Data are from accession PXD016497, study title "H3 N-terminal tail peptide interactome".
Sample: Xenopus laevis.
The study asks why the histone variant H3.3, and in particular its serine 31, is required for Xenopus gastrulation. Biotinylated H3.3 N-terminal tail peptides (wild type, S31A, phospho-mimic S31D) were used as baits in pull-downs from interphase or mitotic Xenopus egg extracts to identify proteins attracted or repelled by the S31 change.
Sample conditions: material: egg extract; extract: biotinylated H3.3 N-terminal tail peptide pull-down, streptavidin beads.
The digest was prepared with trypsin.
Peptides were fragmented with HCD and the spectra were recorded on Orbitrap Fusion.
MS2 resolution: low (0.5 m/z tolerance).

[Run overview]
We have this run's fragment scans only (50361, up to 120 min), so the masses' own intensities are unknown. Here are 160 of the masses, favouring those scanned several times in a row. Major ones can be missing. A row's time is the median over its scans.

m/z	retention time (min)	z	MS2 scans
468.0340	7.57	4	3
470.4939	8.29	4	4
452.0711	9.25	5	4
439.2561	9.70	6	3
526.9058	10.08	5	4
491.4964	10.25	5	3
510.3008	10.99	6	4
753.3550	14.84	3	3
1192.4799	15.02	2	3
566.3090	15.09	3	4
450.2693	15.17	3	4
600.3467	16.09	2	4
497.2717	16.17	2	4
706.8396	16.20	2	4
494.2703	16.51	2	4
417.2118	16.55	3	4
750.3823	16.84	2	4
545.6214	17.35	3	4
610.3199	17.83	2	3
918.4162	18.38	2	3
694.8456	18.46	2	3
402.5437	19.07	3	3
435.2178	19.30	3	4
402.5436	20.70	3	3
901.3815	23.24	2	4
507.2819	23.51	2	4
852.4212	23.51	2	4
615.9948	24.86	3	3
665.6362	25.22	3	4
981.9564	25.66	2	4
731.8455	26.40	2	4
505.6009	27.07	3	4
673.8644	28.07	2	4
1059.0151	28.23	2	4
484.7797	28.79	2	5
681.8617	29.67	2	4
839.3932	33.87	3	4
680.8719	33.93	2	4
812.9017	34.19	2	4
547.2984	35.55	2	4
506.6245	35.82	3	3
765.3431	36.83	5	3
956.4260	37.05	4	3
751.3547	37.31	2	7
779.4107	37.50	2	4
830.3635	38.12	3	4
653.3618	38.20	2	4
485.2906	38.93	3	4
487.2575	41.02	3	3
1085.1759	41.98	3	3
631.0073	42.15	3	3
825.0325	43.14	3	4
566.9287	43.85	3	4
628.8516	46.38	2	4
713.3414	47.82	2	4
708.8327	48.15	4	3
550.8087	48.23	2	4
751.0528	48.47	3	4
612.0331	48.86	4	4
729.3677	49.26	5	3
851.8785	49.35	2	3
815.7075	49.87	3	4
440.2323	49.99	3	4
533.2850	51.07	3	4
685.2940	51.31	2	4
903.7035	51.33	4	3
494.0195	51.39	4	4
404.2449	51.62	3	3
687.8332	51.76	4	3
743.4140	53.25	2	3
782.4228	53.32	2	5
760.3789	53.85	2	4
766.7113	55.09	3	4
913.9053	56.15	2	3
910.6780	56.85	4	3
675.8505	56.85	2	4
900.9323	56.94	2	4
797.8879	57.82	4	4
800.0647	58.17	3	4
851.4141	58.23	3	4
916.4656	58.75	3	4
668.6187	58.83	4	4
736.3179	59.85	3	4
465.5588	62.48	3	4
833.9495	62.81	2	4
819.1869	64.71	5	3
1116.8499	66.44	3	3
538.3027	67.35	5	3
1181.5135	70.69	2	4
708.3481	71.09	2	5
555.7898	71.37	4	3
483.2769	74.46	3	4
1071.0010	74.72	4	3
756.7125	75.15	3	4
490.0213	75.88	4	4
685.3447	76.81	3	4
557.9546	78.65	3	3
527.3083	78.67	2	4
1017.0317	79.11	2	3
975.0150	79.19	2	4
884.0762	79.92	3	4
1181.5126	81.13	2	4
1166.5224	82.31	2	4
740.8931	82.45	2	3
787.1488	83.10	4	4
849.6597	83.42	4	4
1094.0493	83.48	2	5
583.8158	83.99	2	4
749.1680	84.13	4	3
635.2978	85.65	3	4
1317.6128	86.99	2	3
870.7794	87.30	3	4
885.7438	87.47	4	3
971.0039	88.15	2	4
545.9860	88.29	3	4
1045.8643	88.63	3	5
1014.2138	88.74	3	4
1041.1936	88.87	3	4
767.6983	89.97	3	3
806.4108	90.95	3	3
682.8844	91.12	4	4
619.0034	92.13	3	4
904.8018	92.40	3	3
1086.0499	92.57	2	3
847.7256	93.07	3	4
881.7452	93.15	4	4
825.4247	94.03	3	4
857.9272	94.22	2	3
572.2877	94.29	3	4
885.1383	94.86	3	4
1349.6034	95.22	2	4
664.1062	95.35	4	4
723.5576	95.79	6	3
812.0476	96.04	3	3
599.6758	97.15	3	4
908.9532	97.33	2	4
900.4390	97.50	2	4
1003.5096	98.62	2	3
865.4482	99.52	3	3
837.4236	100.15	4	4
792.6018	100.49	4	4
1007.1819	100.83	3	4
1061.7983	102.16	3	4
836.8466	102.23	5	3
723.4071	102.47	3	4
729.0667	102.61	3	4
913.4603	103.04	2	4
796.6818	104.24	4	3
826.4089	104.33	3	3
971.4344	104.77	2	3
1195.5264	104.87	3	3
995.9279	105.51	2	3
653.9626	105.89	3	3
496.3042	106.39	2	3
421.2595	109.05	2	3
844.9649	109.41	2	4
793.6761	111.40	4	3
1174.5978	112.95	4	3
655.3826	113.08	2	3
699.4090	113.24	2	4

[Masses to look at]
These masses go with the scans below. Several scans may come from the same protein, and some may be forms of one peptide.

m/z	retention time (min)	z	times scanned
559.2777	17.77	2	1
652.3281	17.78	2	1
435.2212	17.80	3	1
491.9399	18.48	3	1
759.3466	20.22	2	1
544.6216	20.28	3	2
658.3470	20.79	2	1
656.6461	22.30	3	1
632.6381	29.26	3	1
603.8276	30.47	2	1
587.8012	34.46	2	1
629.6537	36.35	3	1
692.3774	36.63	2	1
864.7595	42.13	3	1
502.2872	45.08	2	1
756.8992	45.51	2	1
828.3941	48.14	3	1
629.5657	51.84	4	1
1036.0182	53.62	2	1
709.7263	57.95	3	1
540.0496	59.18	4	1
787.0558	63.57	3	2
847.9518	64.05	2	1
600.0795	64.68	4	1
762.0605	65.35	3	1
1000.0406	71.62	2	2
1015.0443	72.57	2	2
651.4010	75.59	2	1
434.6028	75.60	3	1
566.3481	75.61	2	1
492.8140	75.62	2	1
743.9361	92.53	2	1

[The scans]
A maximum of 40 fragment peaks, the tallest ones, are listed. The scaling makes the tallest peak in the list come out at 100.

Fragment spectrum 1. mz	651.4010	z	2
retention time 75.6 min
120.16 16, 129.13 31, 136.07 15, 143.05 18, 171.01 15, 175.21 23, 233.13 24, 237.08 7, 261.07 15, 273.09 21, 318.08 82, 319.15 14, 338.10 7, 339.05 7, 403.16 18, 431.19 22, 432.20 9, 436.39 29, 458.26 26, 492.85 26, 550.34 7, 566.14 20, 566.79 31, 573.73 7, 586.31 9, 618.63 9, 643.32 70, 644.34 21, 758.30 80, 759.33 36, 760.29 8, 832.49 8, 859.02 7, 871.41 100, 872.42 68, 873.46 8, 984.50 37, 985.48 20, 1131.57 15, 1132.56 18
Fragment matches:
120.16  imm F
143.05  a2
171.01  b2
175.21  y1
318.08  b3
403.16  a4
431.19  b4
432.20  b4 iso1
436.39  y8++
458.26  y4
492.85  y9++
566.79  y10++
586.31  y5
643.32  y6
644.34  y6 iso1
758.30  y7
759.33  y7 iso1
871.41  y8
872.42  y8 iso1
984.50  y9
985.48  y9 iso1
1131.57  y10
Best candidate: GLFIIDGKGILR
Posterior probability: 99%
Not ruled out: -
Source protein: Peroxiredoxin-2 (XELAEV_18019080mg, A0A974HUI4)

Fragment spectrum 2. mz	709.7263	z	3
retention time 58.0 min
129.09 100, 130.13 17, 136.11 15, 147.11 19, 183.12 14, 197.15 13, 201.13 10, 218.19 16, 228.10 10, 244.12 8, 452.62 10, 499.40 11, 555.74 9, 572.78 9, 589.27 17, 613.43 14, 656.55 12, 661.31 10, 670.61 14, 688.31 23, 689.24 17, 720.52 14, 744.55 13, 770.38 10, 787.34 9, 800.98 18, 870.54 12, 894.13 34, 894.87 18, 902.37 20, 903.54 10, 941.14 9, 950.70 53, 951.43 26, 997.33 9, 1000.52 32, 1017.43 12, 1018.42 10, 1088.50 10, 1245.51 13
Fragment matches:
129.09  y1-H2O
147.11  y1
201.13  y2-NH3
218.19  y2
228.10  b2
499.40  b10++
555.74  b11++
589.27  y6
613.43  b12++
670.61  b13++
688.31  y7
720.52  b14++
744.55  y15++
770.38  y8-NH3 or b15++
787.34  y8
800.98  y16++
870.54  b17++
894.13  y18++
902.37  y9
903.54  y9 iso1
950.70  y19++
1000.52  y20++
1017.43  y10
1245.51  y12
Best candidate: KVIGELGGKDLDDVVNSGLAK
Posterior probability: 99%
Not ruled out: -
Source protein: Large ribosomal subunit protein P2 (rplp2l.S, A4FVF5)

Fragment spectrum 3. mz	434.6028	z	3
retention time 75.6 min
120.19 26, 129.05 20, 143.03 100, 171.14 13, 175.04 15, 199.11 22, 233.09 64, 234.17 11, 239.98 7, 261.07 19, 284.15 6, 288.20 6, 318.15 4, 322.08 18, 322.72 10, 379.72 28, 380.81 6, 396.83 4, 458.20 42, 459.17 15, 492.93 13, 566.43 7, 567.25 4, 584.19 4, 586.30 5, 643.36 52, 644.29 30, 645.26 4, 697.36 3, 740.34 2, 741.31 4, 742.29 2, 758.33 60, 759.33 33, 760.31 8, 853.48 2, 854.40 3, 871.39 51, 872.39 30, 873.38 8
The same neutral mass as scan 1, in a different charge state and at about the same time. Shared peaks include that scan's y1, y4, y5, y6, y7, y8, y9++ and y10++.
Fragment matches:
120.19  imm F
143.03  a2
171.14  b2
175.04  y1
288.20  y2
318.15  b3
322.08  y6++
379.72  y7++
458.20  y4
459.17  y4 iso1
492.93  y9++
566.43  y10++
586.30  y5
643.36  y6
740.34  y7-H2O
741.31  y7-NH3
742.29  y7-NH3 iso1
758.33  y7
759.33  y7 iso1
853.48  y8-H2O
854.40  y8-NH3
871.39  y8
872.39  y8 iso1
Best candidate: GLFIIDGKGILR
Posterior probability: 99%
Not ruled out: -
Source protein: Peroxiredoxin-2 (XELAEV_18019080mg, A0A974HUI4)

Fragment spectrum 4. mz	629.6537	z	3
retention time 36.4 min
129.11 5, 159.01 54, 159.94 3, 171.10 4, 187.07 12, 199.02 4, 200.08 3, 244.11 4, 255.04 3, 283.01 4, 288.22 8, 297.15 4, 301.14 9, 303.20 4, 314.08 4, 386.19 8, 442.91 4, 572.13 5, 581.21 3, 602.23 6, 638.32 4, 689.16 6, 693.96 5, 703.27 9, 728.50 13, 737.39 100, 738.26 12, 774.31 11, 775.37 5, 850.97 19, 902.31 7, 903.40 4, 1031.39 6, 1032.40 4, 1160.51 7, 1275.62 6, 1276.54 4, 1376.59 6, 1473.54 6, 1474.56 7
Fragment matches: none made
Best candidate: unknown

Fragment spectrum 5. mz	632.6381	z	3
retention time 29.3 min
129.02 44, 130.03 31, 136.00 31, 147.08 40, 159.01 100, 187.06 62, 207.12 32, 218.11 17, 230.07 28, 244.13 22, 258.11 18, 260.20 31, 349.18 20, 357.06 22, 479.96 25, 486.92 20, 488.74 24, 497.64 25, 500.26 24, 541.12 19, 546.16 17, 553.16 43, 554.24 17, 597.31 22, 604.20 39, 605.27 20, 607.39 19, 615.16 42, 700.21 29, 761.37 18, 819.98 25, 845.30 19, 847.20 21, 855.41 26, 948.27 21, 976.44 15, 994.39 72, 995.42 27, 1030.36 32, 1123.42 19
Fragment matches:
159.01  imm W
187.06  b2
230.07  a3 or b6++
258.11  b3
479.96  y11+++
488.74  y8-H2O++
497.64  y8++
500.26  b10++
541.12  y4 or y14-H2O+++
819.98  y14++
855.41  y15++
994.39  y8
995.42  y8 iso1
1123.42  y9
Best candidate: SVASGGWQEPENLHTQR
Posterior probability: 90%
Not ruled out: -
Source protein: Dynactin subunit 4 (dctn4.S, A0A8J0UUK1)

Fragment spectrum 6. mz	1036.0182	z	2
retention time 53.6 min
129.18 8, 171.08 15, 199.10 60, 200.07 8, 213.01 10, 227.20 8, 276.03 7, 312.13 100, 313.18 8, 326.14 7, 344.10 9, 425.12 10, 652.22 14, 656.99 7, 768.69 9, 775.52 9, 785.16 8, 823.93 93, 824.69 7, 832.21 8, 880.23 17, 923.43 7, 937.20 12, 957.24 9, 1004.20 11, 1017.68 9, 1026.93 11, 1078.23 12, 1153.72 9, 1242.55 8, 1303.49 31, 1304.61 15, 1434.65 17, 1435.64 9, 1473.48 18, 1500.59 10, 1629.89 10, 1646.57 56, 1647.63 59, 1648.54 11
Fragment matches:
129.18  y1-H2O
171.08  a2
199.10  b2
276.03  y2
312.13  b3
425.12  b4
652.22  y11++
775.52  y13++
823.93  y14++
880.23  y15++
937.20  y16++
1026.93  p-H2O++
1078.23  y9
1303.49  y11
1304.61  y11 iso1
1434.65  y12
1435.64  y12 iso1
1646.57  y14
1647.63  y14 iso1
Best candidate: VVLIPDMPKEENATEEEK
Posterior probability: 90%
Not ruled out: -
Source protein: LOC100036826 protein (vat1.S, B1H1N8)

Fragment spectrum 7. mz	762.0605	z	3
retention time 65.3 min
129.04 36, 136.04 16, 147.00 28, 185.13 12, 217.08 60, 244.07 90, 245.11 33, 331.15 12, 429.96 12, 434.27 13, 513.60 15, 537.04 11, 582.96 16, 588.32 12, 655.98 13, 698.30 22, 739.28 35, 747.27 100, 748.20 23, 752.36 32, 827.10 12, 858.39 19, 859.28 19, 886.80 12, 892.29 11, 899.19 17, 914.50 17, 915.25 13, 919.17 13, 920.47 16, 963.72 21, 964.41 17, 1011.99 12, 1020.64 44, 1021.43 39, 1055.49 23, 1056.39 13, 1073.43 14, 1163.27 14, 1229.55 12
Fragment matches:
129.04  y1-H2O
147.00  y1
217.08  a2
244.07  y2
914.50  y9
915.25  b17++
920.47  y17++
964.41  y18++
1020.64  y19++
1055.49  b9
1056.39  b9 iso1
1229.55  y12
Best candidate: MIISPERLDPFADGGKTPDPK
Posterior probability: 90%
Not ruled out: -
Source protein: Splicing factor 3B subunit 1 (sf3b1, O57683)

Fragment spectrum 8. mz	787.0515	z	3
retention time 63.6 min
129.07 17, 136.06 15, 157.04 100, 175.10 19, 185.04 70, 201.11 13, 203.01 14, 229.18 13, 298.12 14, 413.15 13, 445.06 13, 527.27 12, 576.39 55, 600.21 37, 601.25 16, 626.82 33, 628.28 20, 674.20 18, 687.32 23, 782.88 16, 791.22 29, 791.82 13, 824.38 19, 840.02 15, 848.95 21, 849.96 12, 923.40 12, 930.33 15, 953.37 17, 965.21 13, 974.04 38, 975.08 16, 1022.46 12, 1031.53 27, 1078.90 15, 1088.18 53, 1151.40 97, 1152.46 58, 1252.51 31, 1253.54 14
Fragment matches:
136.06  imm Y
157.04  a2 or y1-H2O
175.10  y1
185.04  b2
298.12  b3
413.15  b4
576.39  y10++
600.21  y5
601.25  y5 iso1
626.82  y11++
687.32  y6
791.22  y14++
824.38  y7
840.02  y15-H2O++
848.95  y15++
930.33  y16++
953.37  y8
974.04  y17++
1022.46  y18-H2O++
1031.53  y18++
1078.90  y19-H2O++
1088.18  y19++
1151.40  y10
1152.46  y10 iso1
1252.51  y11
1253.54  y11 iso1
Best candidate: AILDSYDSELTPTEHSPQLSR
Posterior probability: 99%
Not ruled out: -
Source protein: Mitotic spindle assembly checkpoint protein MAD1 (mad1l1.L, A0A8J1LRU7)

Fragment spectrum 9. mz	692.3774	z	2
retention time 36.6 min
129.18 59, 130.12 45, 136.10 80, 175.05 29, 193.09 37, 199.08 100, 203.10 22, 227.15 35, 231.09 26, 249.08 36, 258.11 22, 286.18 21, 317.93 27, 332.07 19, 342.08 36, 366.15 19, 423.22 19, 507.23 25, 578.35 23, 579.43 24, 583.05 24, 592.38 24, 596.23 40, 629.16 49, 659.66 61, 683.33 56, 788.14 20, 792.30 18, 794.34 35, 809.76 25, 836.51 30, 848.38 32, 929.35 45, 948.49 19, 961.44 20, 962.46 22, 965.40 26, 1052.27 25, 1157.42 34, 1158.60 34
Fragment matches:
175.05  y2-H2O
193.09  y2
199.08  a2
227.15  b2
342.08  b3
423.22  y4
579.43  y10++
592.38  b5
596.23  b10++
683.33  p-H2O++
792.30  y7
848.38  b7
929.35  y8
961.44  b8
1157.42  y10
Best candidate: IIDLHKQLTESS
Posterior probability: 99%
Not ruled out: -
Source protein: Tetratricopeptide repeat protein 37 (ttc37, Q6DFB8)

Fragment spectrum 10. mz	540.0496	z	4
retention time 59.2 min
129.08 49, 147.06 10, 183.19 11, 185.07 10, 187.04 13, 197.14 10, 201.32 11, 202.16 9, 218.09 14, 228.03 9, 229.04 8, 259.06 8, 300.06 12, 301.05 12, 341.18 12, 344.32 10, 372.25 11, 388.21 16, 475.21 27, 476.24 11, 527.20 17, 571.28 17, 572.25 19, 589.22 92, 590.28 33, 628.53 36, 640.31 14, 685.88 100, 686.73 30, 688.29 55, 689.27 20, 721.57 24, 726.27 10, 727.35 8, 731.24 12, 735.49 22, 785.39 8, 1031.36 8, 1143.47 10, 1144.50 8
Fragment matches:
129.08  y1-H2O
147.06  y1
218.09  y2
228.03  b2
341.18  b3
388.21  y4
475.21  y5
476.24  y5 iso1
527.20  b5
571.28  y6-H2O or b11++
572.25  y6-NH3
589.22  y6
590.28  y6 iso1
628.53  b12++
640.31  b6
685.88  b13++
688.29  y7
689.27  y7 iso1
726.27  b14-H2O++
735.49  b14++
785.39  b15++
Best candidate: KVIGELSGKDLDDVVNSGLAK
Posterior probability: 99%
Not ruled out: -
Source protein: a variant or close relative of Large ribosomal subunit protein P2 (rplp2l.S, A4FVF5)

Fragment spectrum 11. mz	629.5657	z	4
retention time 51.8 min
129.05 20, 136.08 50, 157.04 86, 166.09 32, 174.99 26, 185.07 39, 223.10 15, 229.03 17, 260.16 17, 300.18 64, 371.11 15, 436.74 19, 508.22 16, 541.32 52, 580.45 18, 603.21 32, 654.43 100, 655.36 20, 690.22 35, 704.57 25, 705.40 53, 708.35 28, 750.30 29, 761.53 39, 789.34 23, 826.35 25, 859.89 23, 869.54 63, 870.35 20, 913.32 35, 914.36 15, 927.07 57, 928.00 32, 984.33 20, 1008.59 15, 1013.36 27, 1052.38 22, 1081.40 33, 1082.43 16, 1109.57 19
Against scan 8, the neutral mass is about 156.10 Da heavier. The peaks in common include scan 8's b2 and y1. Moved by the same mass, divided by the ion's charge: scan 8's y10++ to 654.43 (y11++ here), y14++ to 869.54 (y15++ here), y15++ to 927.07 (y16++ here), y16++ to 1008.59 (y17++ here), y17++ to 1052.38 (y18++ here).
Fragment matches:
136.08  imm Y
157.04  a2 or y1-H2O
166.09  y2++
174.99  y1
185.07  b2
436.74  y11+++
508.22  y13+++
654.43  y11++
750.30  a7
761.53  y13++
826.35  y14++ or y7-NH3
869.54  y15++
927.07  y16++
984.33  b18-H2O++ or b18-NH3++
1008.59  y17++
1052.38  y18++
1109.57  y9 or y19++
Best candidate: AILDSYDSELTPTEHSPQLSRR
Posterior probability: 99%
Not ruled out: -
Source protein: Mitotic spindle assembly checkpoint protein MAD1 (mad1l1.L, A0A8J1LRU7)

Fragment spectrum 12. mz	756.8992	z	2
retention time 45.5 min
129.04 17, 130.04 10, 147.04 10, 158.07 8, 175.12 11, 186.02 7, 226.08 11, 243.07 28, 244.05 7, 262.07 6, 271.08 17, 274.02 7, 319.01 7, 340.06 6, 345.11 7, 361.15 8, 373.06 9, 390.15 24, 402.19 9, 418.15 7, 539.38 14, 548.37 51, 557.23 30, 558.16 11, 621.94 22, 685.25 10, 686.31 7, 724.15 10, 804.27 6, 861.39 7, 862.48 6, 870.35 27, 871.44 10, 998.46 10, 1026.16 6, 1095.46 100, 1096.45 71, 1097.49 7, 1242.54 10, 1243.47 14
Fragment matches:
158.07  y1-NH3
175.12  y1
243.07  a4
271.08  b4
274.02  y2
361.15  y3
390.15  a5
418.15  b5
539.38  y10-H2O++
548.37  y10++
557.23  y5
558.16  y5 iso1
621.94  y11++
685.25  y6
870.35  y8
871.44  y8 iso1
998.46  y9
1095.46  y10
1096.45  y10 iso1
1242.54  y11
Best candidate: GGGVFPQNAQPVSVR
Posterior probability: 99%
Not ruled out: -
Source protein: a variant or close relative of Kinesin-like protein (KHC, A5XAW2)

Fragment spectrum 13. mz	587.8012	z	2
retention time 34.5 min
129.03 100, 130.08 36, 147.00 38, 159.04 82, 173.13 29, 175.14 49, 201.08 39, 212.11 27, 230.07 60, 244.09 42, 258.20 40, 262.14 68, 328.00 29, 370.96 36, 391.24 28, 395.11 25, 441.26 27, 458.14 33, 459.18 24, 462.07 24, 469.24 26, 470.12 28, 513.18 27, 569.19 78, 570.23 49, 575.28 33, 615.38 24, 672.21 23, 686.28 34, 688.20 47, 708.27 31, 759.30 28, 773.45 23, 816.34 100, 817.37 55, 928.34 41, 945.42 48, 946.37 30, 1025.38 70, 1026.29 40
Fragment matches:
129.03  y1-H2O
147.00  y1
159.04  b2
212.11  b3-H2O
230.07  b3
462.07  y4
469.24  b6-H2O
575.28  y5
688.20  y6
759.30  y7
816.34  y8
817.37  y8 iso1
945.42  y9
946.37  y9 iso1
Best candidate: TGAEGALLDEAK
Posterior probability: 99%
Not ruled out: -
Source protein: Kinesin-like protein (KHC, A5XAW2)

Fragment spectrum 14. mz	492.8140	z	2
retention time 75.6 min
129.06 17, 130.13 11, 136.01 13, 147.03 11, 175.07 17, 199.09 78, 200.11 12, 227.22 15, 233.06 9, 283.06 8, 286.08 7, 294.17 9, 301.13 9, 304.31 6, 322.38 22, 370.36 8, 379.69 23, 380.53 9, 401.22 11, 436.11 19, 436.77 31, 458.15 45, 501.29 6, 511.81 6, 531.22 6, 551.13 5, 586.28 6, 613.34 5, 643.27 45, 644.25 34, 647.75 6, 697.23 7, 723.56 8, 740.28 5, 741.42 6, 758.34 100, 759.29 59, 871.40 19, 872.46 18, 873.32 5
Compared with scan 3, the neutral mass is about 317.17 Da lighter. Shared peaks include that scan's y1, y4, y5, y6, y6++, y7, y7++ and y8.
Fragment matches:
175.07  y1
199.09  a2
227.22  b2
322.38  y6++
379.69  y7++
401.22  y3
436.77  y8++
458.15  y4
586.28  y5
643.27  y6
697.23  b7
740.28  y7-H2O
741.42  y7-NH3
758.34  y7
759.29  y7 iso1
871.40  y8
Best candidate: IIDGKGILR
Posterior probability: 99%
Not ruled out: -
Source protein: Peroxiredoxin-2 (XELAEV_18019080mg, A0A974HUI4)

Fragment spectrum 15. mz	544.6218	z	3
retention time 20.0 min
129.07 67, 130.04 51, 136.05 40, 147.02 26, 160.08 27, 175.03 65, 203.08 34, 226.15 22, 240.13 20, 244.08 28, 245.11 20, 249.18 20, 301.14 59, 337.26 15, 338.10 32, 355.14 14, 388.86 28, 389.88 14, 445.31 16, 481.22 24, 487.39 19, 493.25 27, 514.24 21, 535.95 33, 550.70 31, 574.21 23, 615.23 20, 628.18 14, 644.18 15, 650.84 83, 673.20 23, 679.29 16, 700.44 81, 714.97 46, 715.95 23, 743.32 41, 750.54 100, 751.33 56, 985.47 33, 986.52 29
Fragment matches:
129.07  y1-H2O
147.02  y1
160.08  y3++
244.08  y2-H2O
337.26  y6++
445.31  y8++
514.24  b4
574.21  y5
628.18  b5
673.20  y6
743.32  b6 or b13++
Best candidate: FRPLNDSEVVRGDK
Posterior probability: 98%
Not ruled out: -
Source protein: Kinesin-like protein (KHC, A5XAW2)

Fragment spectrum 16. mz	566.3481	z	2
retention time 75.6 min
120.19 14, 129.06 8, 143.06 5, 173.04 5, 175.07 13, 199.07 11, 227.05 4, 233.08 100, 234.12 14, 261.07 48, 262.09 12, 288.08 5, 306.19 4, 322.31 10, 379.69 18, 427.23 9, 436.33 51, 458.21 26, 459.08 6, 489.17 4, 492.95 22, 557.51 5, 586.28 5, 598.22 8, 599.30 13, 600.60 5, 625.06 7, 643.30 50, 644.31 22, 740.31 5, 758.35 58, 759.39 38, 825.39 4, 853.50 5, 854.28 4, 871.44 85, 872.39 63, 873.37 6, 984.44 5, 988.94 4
Against scan 14, the neutral mass is about 147.07 Da heavier. Shared peaks include that scan's y4, y5, y6, y6++, y7, y7++, y8 and y8++.
Fragment matches:
175.07  y1
233.08  a2
261.07  b2
288.08  y2
322.31  y6++
379.69  y7++
427.23  y8-H2O++
436.33  y8++
458.21  y4
459.08  y4 iso1
489.17  b4
492.95  y9++
586.28  y5
643.30  y6
644.31  y6 iso1
740.31  y7-H2O
758.35  y7
853.50  y8-H2O
871.44  y8
984.44  y9
Best candidate: FIIDGKGILR
Posterior probability: 99%
Not ruled out: -
Source protein: Peroxiredoxin-2 (XELAEV_18019080mg, A0A974HUI4)

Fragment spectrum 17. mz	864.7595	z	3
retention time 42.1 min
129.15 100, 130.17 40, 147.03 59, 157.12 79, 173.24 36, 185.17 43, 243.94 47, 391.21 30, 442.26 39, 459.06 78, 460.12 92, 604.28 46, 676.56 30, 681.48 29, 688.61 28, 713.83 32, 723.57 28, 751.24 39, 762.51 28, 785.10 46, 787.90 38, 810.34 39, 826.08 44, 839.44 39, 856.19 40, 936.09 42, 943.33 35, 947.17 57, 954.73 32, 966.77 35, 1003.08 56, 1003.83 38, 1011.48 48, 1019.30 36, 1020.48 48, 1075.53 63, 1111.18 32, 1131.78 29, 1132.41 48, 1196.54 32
Fragment matches:
147.03  y1
157.12  a2
185.17  b2
391.21  y3
459.06  y11+++
762.51  y6
943.33  b8
947.17  y15++
1011.48  y16++
1019.30  y8
1075.53  y17++
1132.41  y9
Best candidate: ALEEKENEFQNKLQEQNEMIK
Posterior probability: 99%
Not ruled out: -
Source protein: Mitotic spindle assembly checkpoint protein MAD1 (mad1l1.L, A0A8J1LRU7)

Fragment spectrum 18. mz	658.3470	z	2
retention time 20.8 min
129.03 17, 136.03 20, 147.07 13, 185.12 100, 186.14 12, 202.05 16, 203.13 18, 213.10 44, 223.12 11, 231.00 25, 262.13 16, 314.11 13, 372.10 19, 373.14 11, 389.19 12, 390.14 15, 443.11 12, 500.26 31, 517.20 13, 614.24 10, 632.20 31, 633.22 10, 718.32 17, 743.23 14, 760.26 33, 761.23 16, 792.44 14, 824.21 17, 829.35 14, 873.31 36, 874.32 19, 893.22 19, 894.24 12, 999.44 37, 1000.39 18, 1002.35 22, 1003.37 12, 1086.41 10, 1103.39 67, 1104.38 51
Fragment matches:
129.03  y1-H2O
147.07  y1
185.12  a2
213.10  b2
314.11  b3
372.10  y3-NH3
389.19  y3
443.11  b4
517.20  y4
614.24  y5-H2O
632.20  y5
633.22  y5 iso1
743.23  y6-NH3
760.26  y6
761.23  y6 iso1
873.31  y7
874.32  y7 iso1
1002.35  y8
1003.37  y8 iso1
1086.41  y9-NH3
1103.39  y9
1104.38  y9 iso1
Best candidate: VITELQDQNQK
Posterior probability: 99%
Not ruled out: -
Source protein: Kinesin-like protein (KHC, A5XAW2)

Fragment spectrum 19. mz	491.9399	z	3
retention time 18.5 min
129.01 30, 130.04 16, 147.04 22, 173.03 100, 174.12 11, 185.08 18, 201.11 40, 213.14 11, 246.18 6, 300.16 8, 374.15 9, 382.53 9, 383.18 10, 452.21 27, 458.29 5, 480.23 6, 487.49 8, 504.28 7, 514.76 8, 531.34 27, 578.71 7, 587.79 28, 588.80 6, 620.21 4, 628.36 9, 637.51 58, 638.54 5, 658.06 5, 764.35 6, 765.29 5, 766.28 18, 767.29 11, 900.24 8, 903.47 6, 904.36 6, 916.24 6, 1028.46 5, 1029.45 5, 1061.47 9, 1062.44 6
Fragment matches:
129.01  y1-H2O
147.04  y1
173.03  a2
201.11  b2
246.18  y2
300.16  b3
374.15  y3
383.18  b8++
452.21  y8++
487.49  y9++
531.34  y10++
578.71  y11-H2O++
587.79  y11++
628.36  y12-H2O++
637.51  y12++
766.28  y7
767.29  y7 iso1
903.47  y8
1061.47  y10
1062.44  y10 iso1
Best candidate: SLVLSAHGGYDKVK
Posterior probability: 99%
Not ruled out: -
Source protein: LOC100036826 protein (vat1.S, B1H1N8)

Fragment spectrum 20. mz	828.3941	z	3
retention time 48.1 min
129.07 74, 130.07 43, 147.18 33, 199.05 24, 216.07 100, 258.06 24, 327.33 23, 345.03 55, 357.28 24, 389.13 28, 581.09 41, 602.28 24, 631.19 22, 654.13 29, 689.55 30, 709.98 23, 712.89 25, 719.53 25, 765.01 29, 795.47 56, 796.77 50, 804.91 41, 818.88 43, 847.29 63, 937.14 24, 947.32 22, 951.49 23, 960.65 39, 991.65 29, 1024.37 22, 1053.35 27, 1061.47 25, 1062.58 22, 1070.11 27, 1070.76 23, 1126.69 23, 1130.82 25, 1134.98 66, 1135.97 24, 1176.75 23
Fragment matches:
129.07  y1-H2O
147.18  y1
199.05  b2-NH3
216.07  b2
258.06  y2-NH3
345.03  b3
389.13  y3
581.09  b10++
631.19  y5
654.13  b11++
818.88  b14++
847.29  y7
991.65  b17++
1061.47  y9
1070.11  y18++
1134.98  y19++
Best candidate: SQEVEDKSKEFDTLSEELNQK
Posterior probability: 99%
Not ruled out: -
Source protein: a variant or close relative of Kinesin-like protein (KHC, A5XAW2)

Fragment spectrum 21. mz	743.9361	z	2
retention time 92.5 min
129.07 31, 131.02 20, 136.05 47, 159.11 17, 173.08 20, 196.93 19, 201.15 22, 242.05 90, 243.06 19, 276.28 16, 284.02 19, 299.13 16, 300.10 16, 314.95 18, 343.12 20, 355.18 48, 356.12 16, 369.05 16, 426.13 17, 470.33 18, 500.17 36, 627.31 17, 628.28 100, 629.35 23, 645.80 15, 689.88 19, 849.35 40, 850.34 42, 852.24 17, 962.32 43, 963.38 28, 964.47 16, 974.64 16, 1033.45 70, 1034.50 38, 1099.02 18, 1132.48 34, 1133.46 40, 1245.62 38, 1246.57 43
Fragment matches:
136.05  imm Y
242.05  b2
355.18  b3
356.12  b3 iso1
426.13  a4
500.17  y4
849.35  y7
962.32  y8
963.38  y8 iso1
1033.45  y9
1034.50  y9 iso1
1132.48  y10
1245.62  y11
Best candidate: IQLVALSYVPEVR
Posterior probability: 99%
Not ruled out: -
Source protein: Dynactin subunit 4 (dctn4.S, A0A8J0UUK1)

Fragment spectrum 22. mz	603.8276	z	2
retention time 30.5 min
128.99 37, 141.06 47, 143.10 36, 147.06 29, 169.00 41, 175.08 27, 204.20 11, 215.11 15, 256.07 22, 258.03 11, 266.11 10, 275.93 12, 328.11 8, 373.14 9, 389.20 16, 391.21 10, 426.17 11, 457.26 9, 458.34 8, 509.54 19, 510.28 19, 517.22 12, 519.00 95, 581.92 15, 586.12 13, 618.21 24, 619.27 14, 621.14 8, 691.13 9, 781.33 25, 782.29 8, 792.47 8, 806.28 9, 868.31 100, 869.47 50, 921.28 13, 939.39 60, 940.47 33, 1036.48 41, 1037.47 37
Fragment matches:
143.10  a2
175.08  y1
389.20  y3
391.21  y6++
426.17  b5
517.22  y4
519.00  y9++
618.21  y5
781.33  y6
782.29  y6 iso1
868.31  y7
869.47  y7 iso1
939.39  y8
940.47  y8 iso1
1036.48  y9
Best candidate: AVPASYTQTLR
Posterior probability: 99%
Not ruled out: -
Source protein: Tetratricopeptide repeat protein 37 (ttc37, Q6DFB8)

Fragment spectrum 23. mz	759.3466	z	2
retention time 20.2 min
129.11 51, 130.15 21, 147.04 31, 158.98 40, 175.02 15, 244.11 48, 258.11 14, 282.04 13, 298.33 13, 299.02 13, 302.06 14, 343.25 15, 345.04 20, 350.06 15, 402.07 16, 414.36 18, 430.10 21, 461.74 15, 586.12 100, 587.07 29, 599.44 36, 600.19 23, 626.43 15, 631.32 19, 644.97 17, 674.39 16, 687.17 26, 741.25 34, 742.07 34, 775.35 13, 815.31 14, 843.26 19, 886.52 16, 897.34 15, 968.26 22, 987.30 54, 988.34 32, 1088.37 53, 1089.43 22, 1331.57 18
Fragment matches:
129.11  y1-H2O
147.04  y1
244.11  y2
302.06  b2
345.04  y3
402.07  a3
430.10  b3
586.12  y6
587.07  y6 iso1
687.17  y7
815.31  y8
987.30  y10
988.34  y10 iso1
1088.37  y11
1089.43  y11 iso1
1331.57  y13
Best candidate: WDQTGDQTPGSTPK
Posterior probability: 99%
Not ruled out: -
Source protein: Splicing factor 3B subunit 1 (sf3b1, O57683)

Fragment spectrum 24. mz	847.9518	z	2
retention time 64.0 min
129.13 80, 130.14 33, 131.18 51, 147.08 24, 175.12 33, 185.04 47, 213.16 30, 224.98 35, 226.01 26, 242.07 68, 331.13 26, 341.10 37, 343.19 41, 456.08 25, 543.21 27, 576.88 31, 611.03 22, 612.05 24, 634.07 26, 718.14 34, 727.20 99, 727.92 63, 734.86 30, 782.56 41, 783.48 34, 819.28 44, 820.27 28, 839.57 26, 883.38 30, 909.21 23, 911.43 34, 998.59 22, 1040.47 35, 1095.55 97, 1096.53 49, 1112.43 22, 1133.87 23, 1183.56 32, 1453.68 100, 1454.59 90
Fragment matches:
129.13  y1-H2O
147.08  y1
224.98  b2-NH3
242.07  b2
343.19  y3
456.08  y4
727.20  y14++
883.38  b9 or y8
998.59  y9
1095.55  y10
1096.53  y10 iso1
1453.68  y14
1454.59  y14 iso1
Best candidate: LQPSSSPDALDQLPVK
Posterior probability: 90%
Not ruled out: -
Source protein: Ataxin 2 L homeolog isoform X1 (atxn2.L, A0A8J0ULM0)

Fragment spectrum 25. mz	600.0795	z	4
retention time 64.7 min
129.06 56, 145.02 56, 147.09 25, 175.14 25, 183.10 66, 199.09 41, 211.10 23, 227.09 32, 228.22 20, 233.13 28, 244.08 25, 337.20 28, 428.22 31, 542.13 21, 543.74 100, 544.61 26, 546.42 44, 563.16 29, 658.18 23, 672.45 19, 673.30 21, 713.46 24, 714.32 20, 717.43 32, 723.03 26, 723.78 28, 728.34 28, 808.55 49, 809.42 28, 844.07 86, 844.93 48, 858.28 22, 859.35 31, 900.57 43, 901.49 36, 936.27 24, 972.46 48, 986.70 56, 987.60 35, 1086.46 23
Fragment matches:
129.06  y1-H2O
145.02  b2
147.09  y1
337.20  y5++
563.16  y15+++
658.18  y18+++
673.30  y5
713.46  b21+++
723.78  y12++
728.34  y20+++
808.55  y14++
844.07  y15++
900.57  y16++
936.27  y17++
986.70  y18++
1086.46  y9-NH3
Best candidate: SGAPITALAGLTLKEGEDQREIK
Posterior probability: 99%
Not ruled out: -
Source protein: Dynactin subunit 4 (dctn4.S, A0A8J0UUK1)

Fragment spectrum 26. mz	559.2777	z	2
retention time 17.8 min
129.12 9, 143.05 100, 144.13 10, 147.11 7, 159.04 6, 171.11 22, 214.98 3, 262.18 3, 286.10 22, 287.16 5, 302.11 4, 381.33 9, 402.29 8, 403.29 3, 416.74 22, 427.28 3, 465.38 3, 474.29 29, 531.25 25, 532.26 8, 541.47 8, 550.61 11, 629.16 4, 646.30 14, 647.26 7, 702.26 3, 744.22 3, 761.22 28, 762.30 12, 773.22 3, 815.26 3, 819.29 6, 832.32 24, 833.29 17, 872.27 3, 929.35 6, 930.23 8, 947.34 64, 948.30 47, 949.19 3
Fragment matches:
129.12  y1-H2O
143.05  a2
147.11  y1
171.11  b2
286.10  b3
381.33  y6++
402.29  y3
416.74  y7++
474.29  y8++
531.25  y4
532.26  y4 iso1
646.30  y5
647.26  y5 iso1
744.22  y6-NH3
761.22  y6
762.30  y6 iso1
815.26  y7-NH3
832.32  y7
872.27  b8
929.35  y8-H2O
947.34  y8
948.30  y8 iso1
Best candidate: GIDADDERVK
Posterior probability: 99%
Not ruled out: -
Source protein: Large ribosomal subunit protein P2 (rplp2l.S, A4FVF5)

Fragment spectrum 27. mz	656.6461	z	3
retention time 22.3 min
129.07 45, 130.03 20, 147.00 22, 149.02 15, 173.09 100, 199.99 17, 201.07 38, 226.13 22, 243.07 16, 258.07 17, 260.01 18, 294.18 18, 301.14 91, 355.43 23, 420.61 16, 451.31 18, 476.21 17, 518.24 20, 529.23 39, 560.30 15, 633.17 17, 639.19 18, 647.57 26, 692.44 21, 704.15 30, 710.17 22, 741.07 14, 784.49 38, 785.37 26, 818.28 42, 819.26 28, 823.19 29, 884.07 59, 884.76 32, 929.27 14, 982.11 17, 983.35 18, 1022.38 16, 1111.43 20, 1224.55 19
Fragment matches:
129.07  y1-H2O
147.00  y1
258.07  y2-NH3
260.01  b2
355.43  b6++
476.21  b8++
518.24  y4
633.17  y5
704.15  y6
710.17  b6
818.28  y7
823.19  b7
929.27  y8-NH3
1022.38  b9
Best candidate: MQALHELQAQNADNEQK
Posterior probability: 99%
Not ruled out: -
Source protein: Mitotic spindle assembly checkpoint protein MAD1 (mad1l1.L, A0A8J1LRU7)

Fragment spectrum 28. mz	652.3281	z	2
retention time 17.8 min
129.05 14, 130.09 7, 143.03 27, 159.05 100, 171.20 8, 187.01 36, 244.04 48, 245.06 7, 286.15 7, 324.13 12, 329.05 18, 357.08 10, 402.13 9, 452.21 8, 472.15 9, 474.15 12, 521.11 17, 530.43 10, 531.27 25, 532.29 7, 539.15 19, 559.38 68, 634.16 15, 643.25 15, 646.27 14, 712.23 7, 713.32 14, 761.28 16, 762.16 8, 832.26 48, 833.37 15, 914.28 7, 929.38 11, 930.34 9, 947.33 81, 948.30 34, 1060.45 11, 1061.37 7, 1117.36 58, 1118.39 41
Against scan 26, the neutral mass is about 186.10 Da heavier. Recurring here: scan 26's y3, y4, y5, y6, y7, y8 and y8++. Moved by the same mass: scan 26's b2 to 357.08 (b4 here), b3 to 472.15 (b5 here).
Fragment matches:
129.05  y1-H2O
159.05  a2
187.01  b2
244.04  b3
329.05  a4
357.08  b4
402.13  y3
472.15  b5
474.15  y8++
531.27  y4
532.29  y4 iso1
559.38  y10++
643.25  p-H2O++
646.27  y5
761.28  y6
762.16  y6 iso1
832.26  y7
833.37  y7 iso1
929.38  y8-H2O
947.33  y8
948.30  y8 iso1
1060.45  y9
1061.37  y9 iso1
1117.36  y10
1118.39  y10 iso1
Best candidate: SVGIDADDERVK
Posterior probability: 99%
Not ruled out: -
Source protein: Large ribosomal subunit protein P2 (rplp2l.S, A4FVF5)

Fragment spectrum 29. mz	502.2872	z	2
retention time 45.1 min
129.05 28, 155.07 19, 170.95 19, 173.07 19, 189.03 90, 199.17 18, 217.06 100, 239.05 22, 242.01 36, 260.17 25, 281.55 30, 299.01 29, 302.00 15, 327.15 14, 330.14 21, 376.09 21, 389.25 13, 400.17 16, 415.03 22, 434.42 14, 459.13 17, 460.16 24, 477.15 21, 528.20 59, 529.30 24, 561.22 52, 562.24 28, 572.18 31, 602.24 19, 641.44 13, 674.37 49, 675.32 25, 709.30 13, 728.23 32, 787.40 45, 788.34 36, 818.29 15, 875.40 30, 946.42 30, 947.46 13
Fragment matches:
129.05  y1-H2O
189.03  a2
199.17  b2-H2O
217.06  b2
260.17  y2
281.55  y5++
302.00  a3
330.14  b3
389.25  y3
460.16  y4
561.22  y5
674.37  y6
675.32  y6 iso1
787.40  y7
Best candidate: SELLTAELK
Posterior probability: 99%
Not ruled out: -
Source protein: Mitotic spindle assembly checkpoint protein MAD1 (mad1l1.L, A0A8J1LRU7)

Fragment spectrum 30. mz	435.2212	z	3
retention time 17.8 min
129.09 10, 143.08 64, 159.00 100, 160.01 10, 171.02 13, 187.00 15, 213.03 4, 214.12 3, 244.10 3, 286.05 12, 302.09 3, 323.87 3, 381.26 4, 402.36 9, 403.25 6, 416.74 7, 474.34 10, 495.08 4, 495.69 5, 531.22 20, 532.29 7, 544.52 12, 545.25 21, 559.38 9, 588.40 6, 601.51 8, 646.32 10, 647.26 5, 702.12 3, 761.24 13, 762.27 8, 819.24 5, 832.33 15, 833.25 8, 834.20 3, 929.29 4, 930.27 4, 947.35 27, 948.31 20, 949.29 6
The same neutral mass as scan 28, at another charge and at about the same time. Recurring here: scan 28's y3, y4, y5, y6, y7, y8, y8++ and y10++.
Fragment matches:
129.09  y1-H2O
159.00  a2
187.00  b2
244.10  b3
381.26  y6++
402.36  y3
416.74  y7++
474.34  y8++
531.22  y4
532.29  y4 iso1
559.38  y10++
646.32  y5
647.26  y5 iso1
761.24  y6
762.27  y6 iso1
832.33  y7
833.25  y7 iso1
947.35  y8
948.31  y8 iso1
Best candidate: SVGIDADDERVK
Posterior probability: 99%
Not ruled out: -
Source protein: Large ribosomal subunit protein P2 (rplp2l.S, A4FVF5)

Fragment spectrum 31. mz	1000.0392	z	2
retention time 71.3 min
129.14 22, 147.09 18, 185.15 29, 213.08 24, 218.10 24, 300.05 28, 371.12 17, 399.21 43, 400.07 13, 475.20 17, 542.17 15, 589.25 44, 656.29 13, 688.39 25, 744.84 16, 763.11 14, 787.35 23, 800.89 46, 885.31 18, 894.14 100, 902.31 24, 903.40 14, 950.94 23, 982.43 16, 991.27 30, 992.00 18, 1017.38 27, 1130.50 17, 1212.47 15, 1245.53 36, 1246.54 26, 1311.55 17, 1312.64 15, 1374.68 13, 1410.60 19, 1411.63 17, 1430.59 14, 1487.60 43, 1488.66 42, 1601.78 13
Compared with scan 2, this peptide measures about 128.09 Da lighter. Recurring here: that scan's y8, y9, y10, y12, y15++, y16++, y18++ and y19++. Moved by the same mass, divided by the ion's charge: that scan's b14++ to 656.29 (b13++ here).
Fragment matches:
147.09  y1
185.15  a2
213.08  b2
218.10  y2
371.12  a4 or y4-NH3
399.21  b4
400.07  b4 iso1
475.20  y5
589.25  y6
656.29  b13++
688.39  y7
744.84  y15++
787.35  y8
800.89  y16++
894.14  y18++
902.31  y9
903.40  y9 iso1
950.94  y19++
982.43  b10
991.27  p-H2O++
1017.38  y10
1130.50  y11
1212.47  b12
1245.53  y12
1246.54  y12 iso1
1311.55  b13
1312.64  b13 iso1
1410.60  b14
1411.63  b14 iso1
1430.59  y14
1487.60  y15
1488.66  y15 iso1
Best candidate: VIGELGGKDLDDVVNSGLAK
Posterior probability: 99%
Not ruled out: -
Source protein: Large ribosomal subunit protein P2 (rplp2l.S, A4FVF5)

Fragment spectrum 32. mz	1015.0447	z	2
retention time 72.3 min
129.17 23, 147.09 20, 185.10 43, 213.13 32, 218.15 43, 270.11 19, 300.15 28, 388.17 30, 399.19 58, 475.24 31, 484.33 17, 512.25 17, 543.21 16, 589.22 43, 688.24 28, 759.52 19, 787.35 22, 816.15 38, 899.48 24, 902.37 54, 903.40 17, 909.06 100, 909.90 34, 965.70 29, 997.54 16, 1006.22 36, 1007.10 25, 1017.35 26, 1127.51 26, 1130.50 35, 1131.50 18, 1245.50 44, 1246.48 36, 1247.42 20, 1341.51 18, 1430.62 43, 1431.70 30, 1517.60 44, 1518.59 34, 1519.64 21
Compared with scan 10, the neutral mass is about 128.09 Da lighter. Shared peaks include that scan's y1, y2, y4, y5, y6 and y7. Shifted by that mass: that scan's b3 to 213.13 (b2 here), b5 to 399.19 (b4 here), b6 to 512.25 (b5 here).
Fragment matches:
147.09  y1
185.10  a2
213.13  b2
218.15  y2
270.11  b3
388.17  y4
399.19  b4
475.24  y5
484.33  a5
512.25  b5
589.22  y6
688.24  y7
759.52  y15++
787.35  y8
816.15  y16++
899.48  b9
902.37  y9
903.40  y9 iso1
909.06  y18++
965.70  y19++
1006.22  p-H2O++
1017.35  y10
1127.51  b11
1130.50  y11
1131.50  y11 iso1
1245.50  y12
1246.48  y12 iso1
1341.51  b13
1430.62  y14
1431.70  y14 iso1
1517.60  y15
1518.59  y15 iso1
Best candidate: VIGELSGKDLDDVVNSGLAK
Posterior probability: 99%
Not ruled out: -
Source protein: a variant or close relative of Large ribosomal subunit protein P2 (rplp2l.S, A4FVF5)

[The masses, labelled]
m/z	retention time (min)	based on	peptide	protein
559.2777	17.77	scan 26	GIDADDERVK	rplp2l.S
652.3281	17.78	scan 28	SVGIDADDERVK	rplp2l.S
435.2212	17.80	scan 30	SVGIDADDERVK	rplp2l.S
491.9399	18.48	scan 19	SLVLSAHGGYDKVK	vat1.S
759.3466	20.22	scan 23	WDQTGDQTPGSTPK	sf3b1
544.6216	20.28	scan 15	FRPLNDSEVVRGDK	KHC
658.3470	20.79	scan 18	VITELQDQNQK	KHC
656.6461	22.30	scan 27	MQALHELQAQNADNEQK	mad1l1.L
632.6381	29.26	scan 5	SVASGGWQEPENLHTQR	dctn4.S
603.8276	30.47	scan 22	AVPASYTQTLR	ttc37
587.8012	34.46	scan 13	TGAEGALLDEAK	KHC
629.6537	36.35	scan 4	unknown	-
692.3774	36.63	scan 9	IIDLHKQLTESS	ttc37
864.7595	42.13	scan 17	ALEEKENEFQNKLQEQNEMIK	mad1l1.L
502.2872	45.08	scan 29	SELLTAELK	mad1l1.L
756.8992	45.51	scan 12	GGGVFPQNAQPVSVR	a variant or close relative of KHC
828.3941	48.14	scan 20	SQEVEDKSKEFDTLSEELNQK	a variant or close relative of KHC
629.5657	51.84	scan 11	AILDSYDSELTPTEHSPQLSRR	mad1l1.L
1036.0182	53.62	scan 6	VVLIPDMPKEENATEEEK	vat1.S
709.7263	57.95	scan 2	KVIGELGGKDLDDVVNSGLAK	rplp2l.S
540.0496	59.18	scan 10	KVIGELSGKDLDDVVNSGLAK	a variant or close relative of rplp2l.S
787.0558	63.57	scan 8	AILDSYDSELTPTEHSPQLSR	mad1l1.L
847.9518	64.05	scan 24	LQPSSSPDALDQLPVK	atxn2.L
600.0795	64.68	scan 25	SGAPITALAGLTLKEGEDQREIK	dctn4.S
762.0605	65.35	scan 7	MIISPERLDPFADGGKTPDPK	sf3b1
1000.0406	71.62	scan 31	VIGELGGKDLDDVVNSGLAK	rplp2l.S
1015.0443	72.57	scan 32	VIGELSGKDLDDVVNSGLAK	a variant or close relative of rplp2l.S
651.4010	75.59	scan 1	GLFIIDGKGILR	Peroxiredoxin-2 (A0A974HUI4)
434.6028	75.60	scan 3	GLFIIDGKGILR	Peroxiredoxin-2 (A0A974HUI4)
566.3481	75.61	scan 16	FIIDGKGILR	Peroxiredoxin-2 (A0A974HUI4)
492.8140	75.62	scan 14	IIDGKGILR	Peroxiredoxin-2 (A0A974HUI4)
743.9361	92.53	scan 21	IQLVALSYVPEVR	dctn4.S

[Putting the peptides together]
- Scans 1, 3, 14 and 16: 3 peptides of Peroxiredoxin-2 (XELAEV_18019080mg, A0A974HUI4). These scans cover residues 132-143 of its 202 residues.
- Scans 2, 10, 26, 28, 30, 31 and 32: 6 peptides of Large ribosomal subunit protein P2 (rplp2l.S, A4FVF5) or of its close relatives.
- Scans 5, 21 and 25: 3 peptides of Dynactin subunit 4 (dctn4.S, A0A8J0UUK1). These scans cover residues 127-143, 200-222 and 305-317 of its 470 residues.
- Scans 6 and 19: 2 peptides of LOC100036826 protein (vat1.S, B1H1N8). These scans cover residues 61-74 and 393-410 of its 475 residues.
- Scans 7 and 23: 2 peptides of Splicing factor 3B subunit 1 (sf3b1, O57683). These scans cover residues 124-144 and 201-214 of its 1307 residues.
- Scans 8, 11, 17, 27 and 29: 5 peptides of Mitotic spindle assembly checkpoint protein MAD1 (mad1l1.L, A0A8J1LRU7). These scans cover residues 113-133, 209-225, 414-435 and 471-479 of its 730 residues.
- Scans 9 and 22: 2 peptides of Tetratricopeptide repeat protein 37 (ttc37, Q6DFB8). These scans cover residues 1316-1326 and 1553-1564 of its 1564 residues.
- Scans 12, 13, 15, 18 and 20: 5 peptides of Kinesin-like protein (KHC, A5XAW2) or of its close relatives.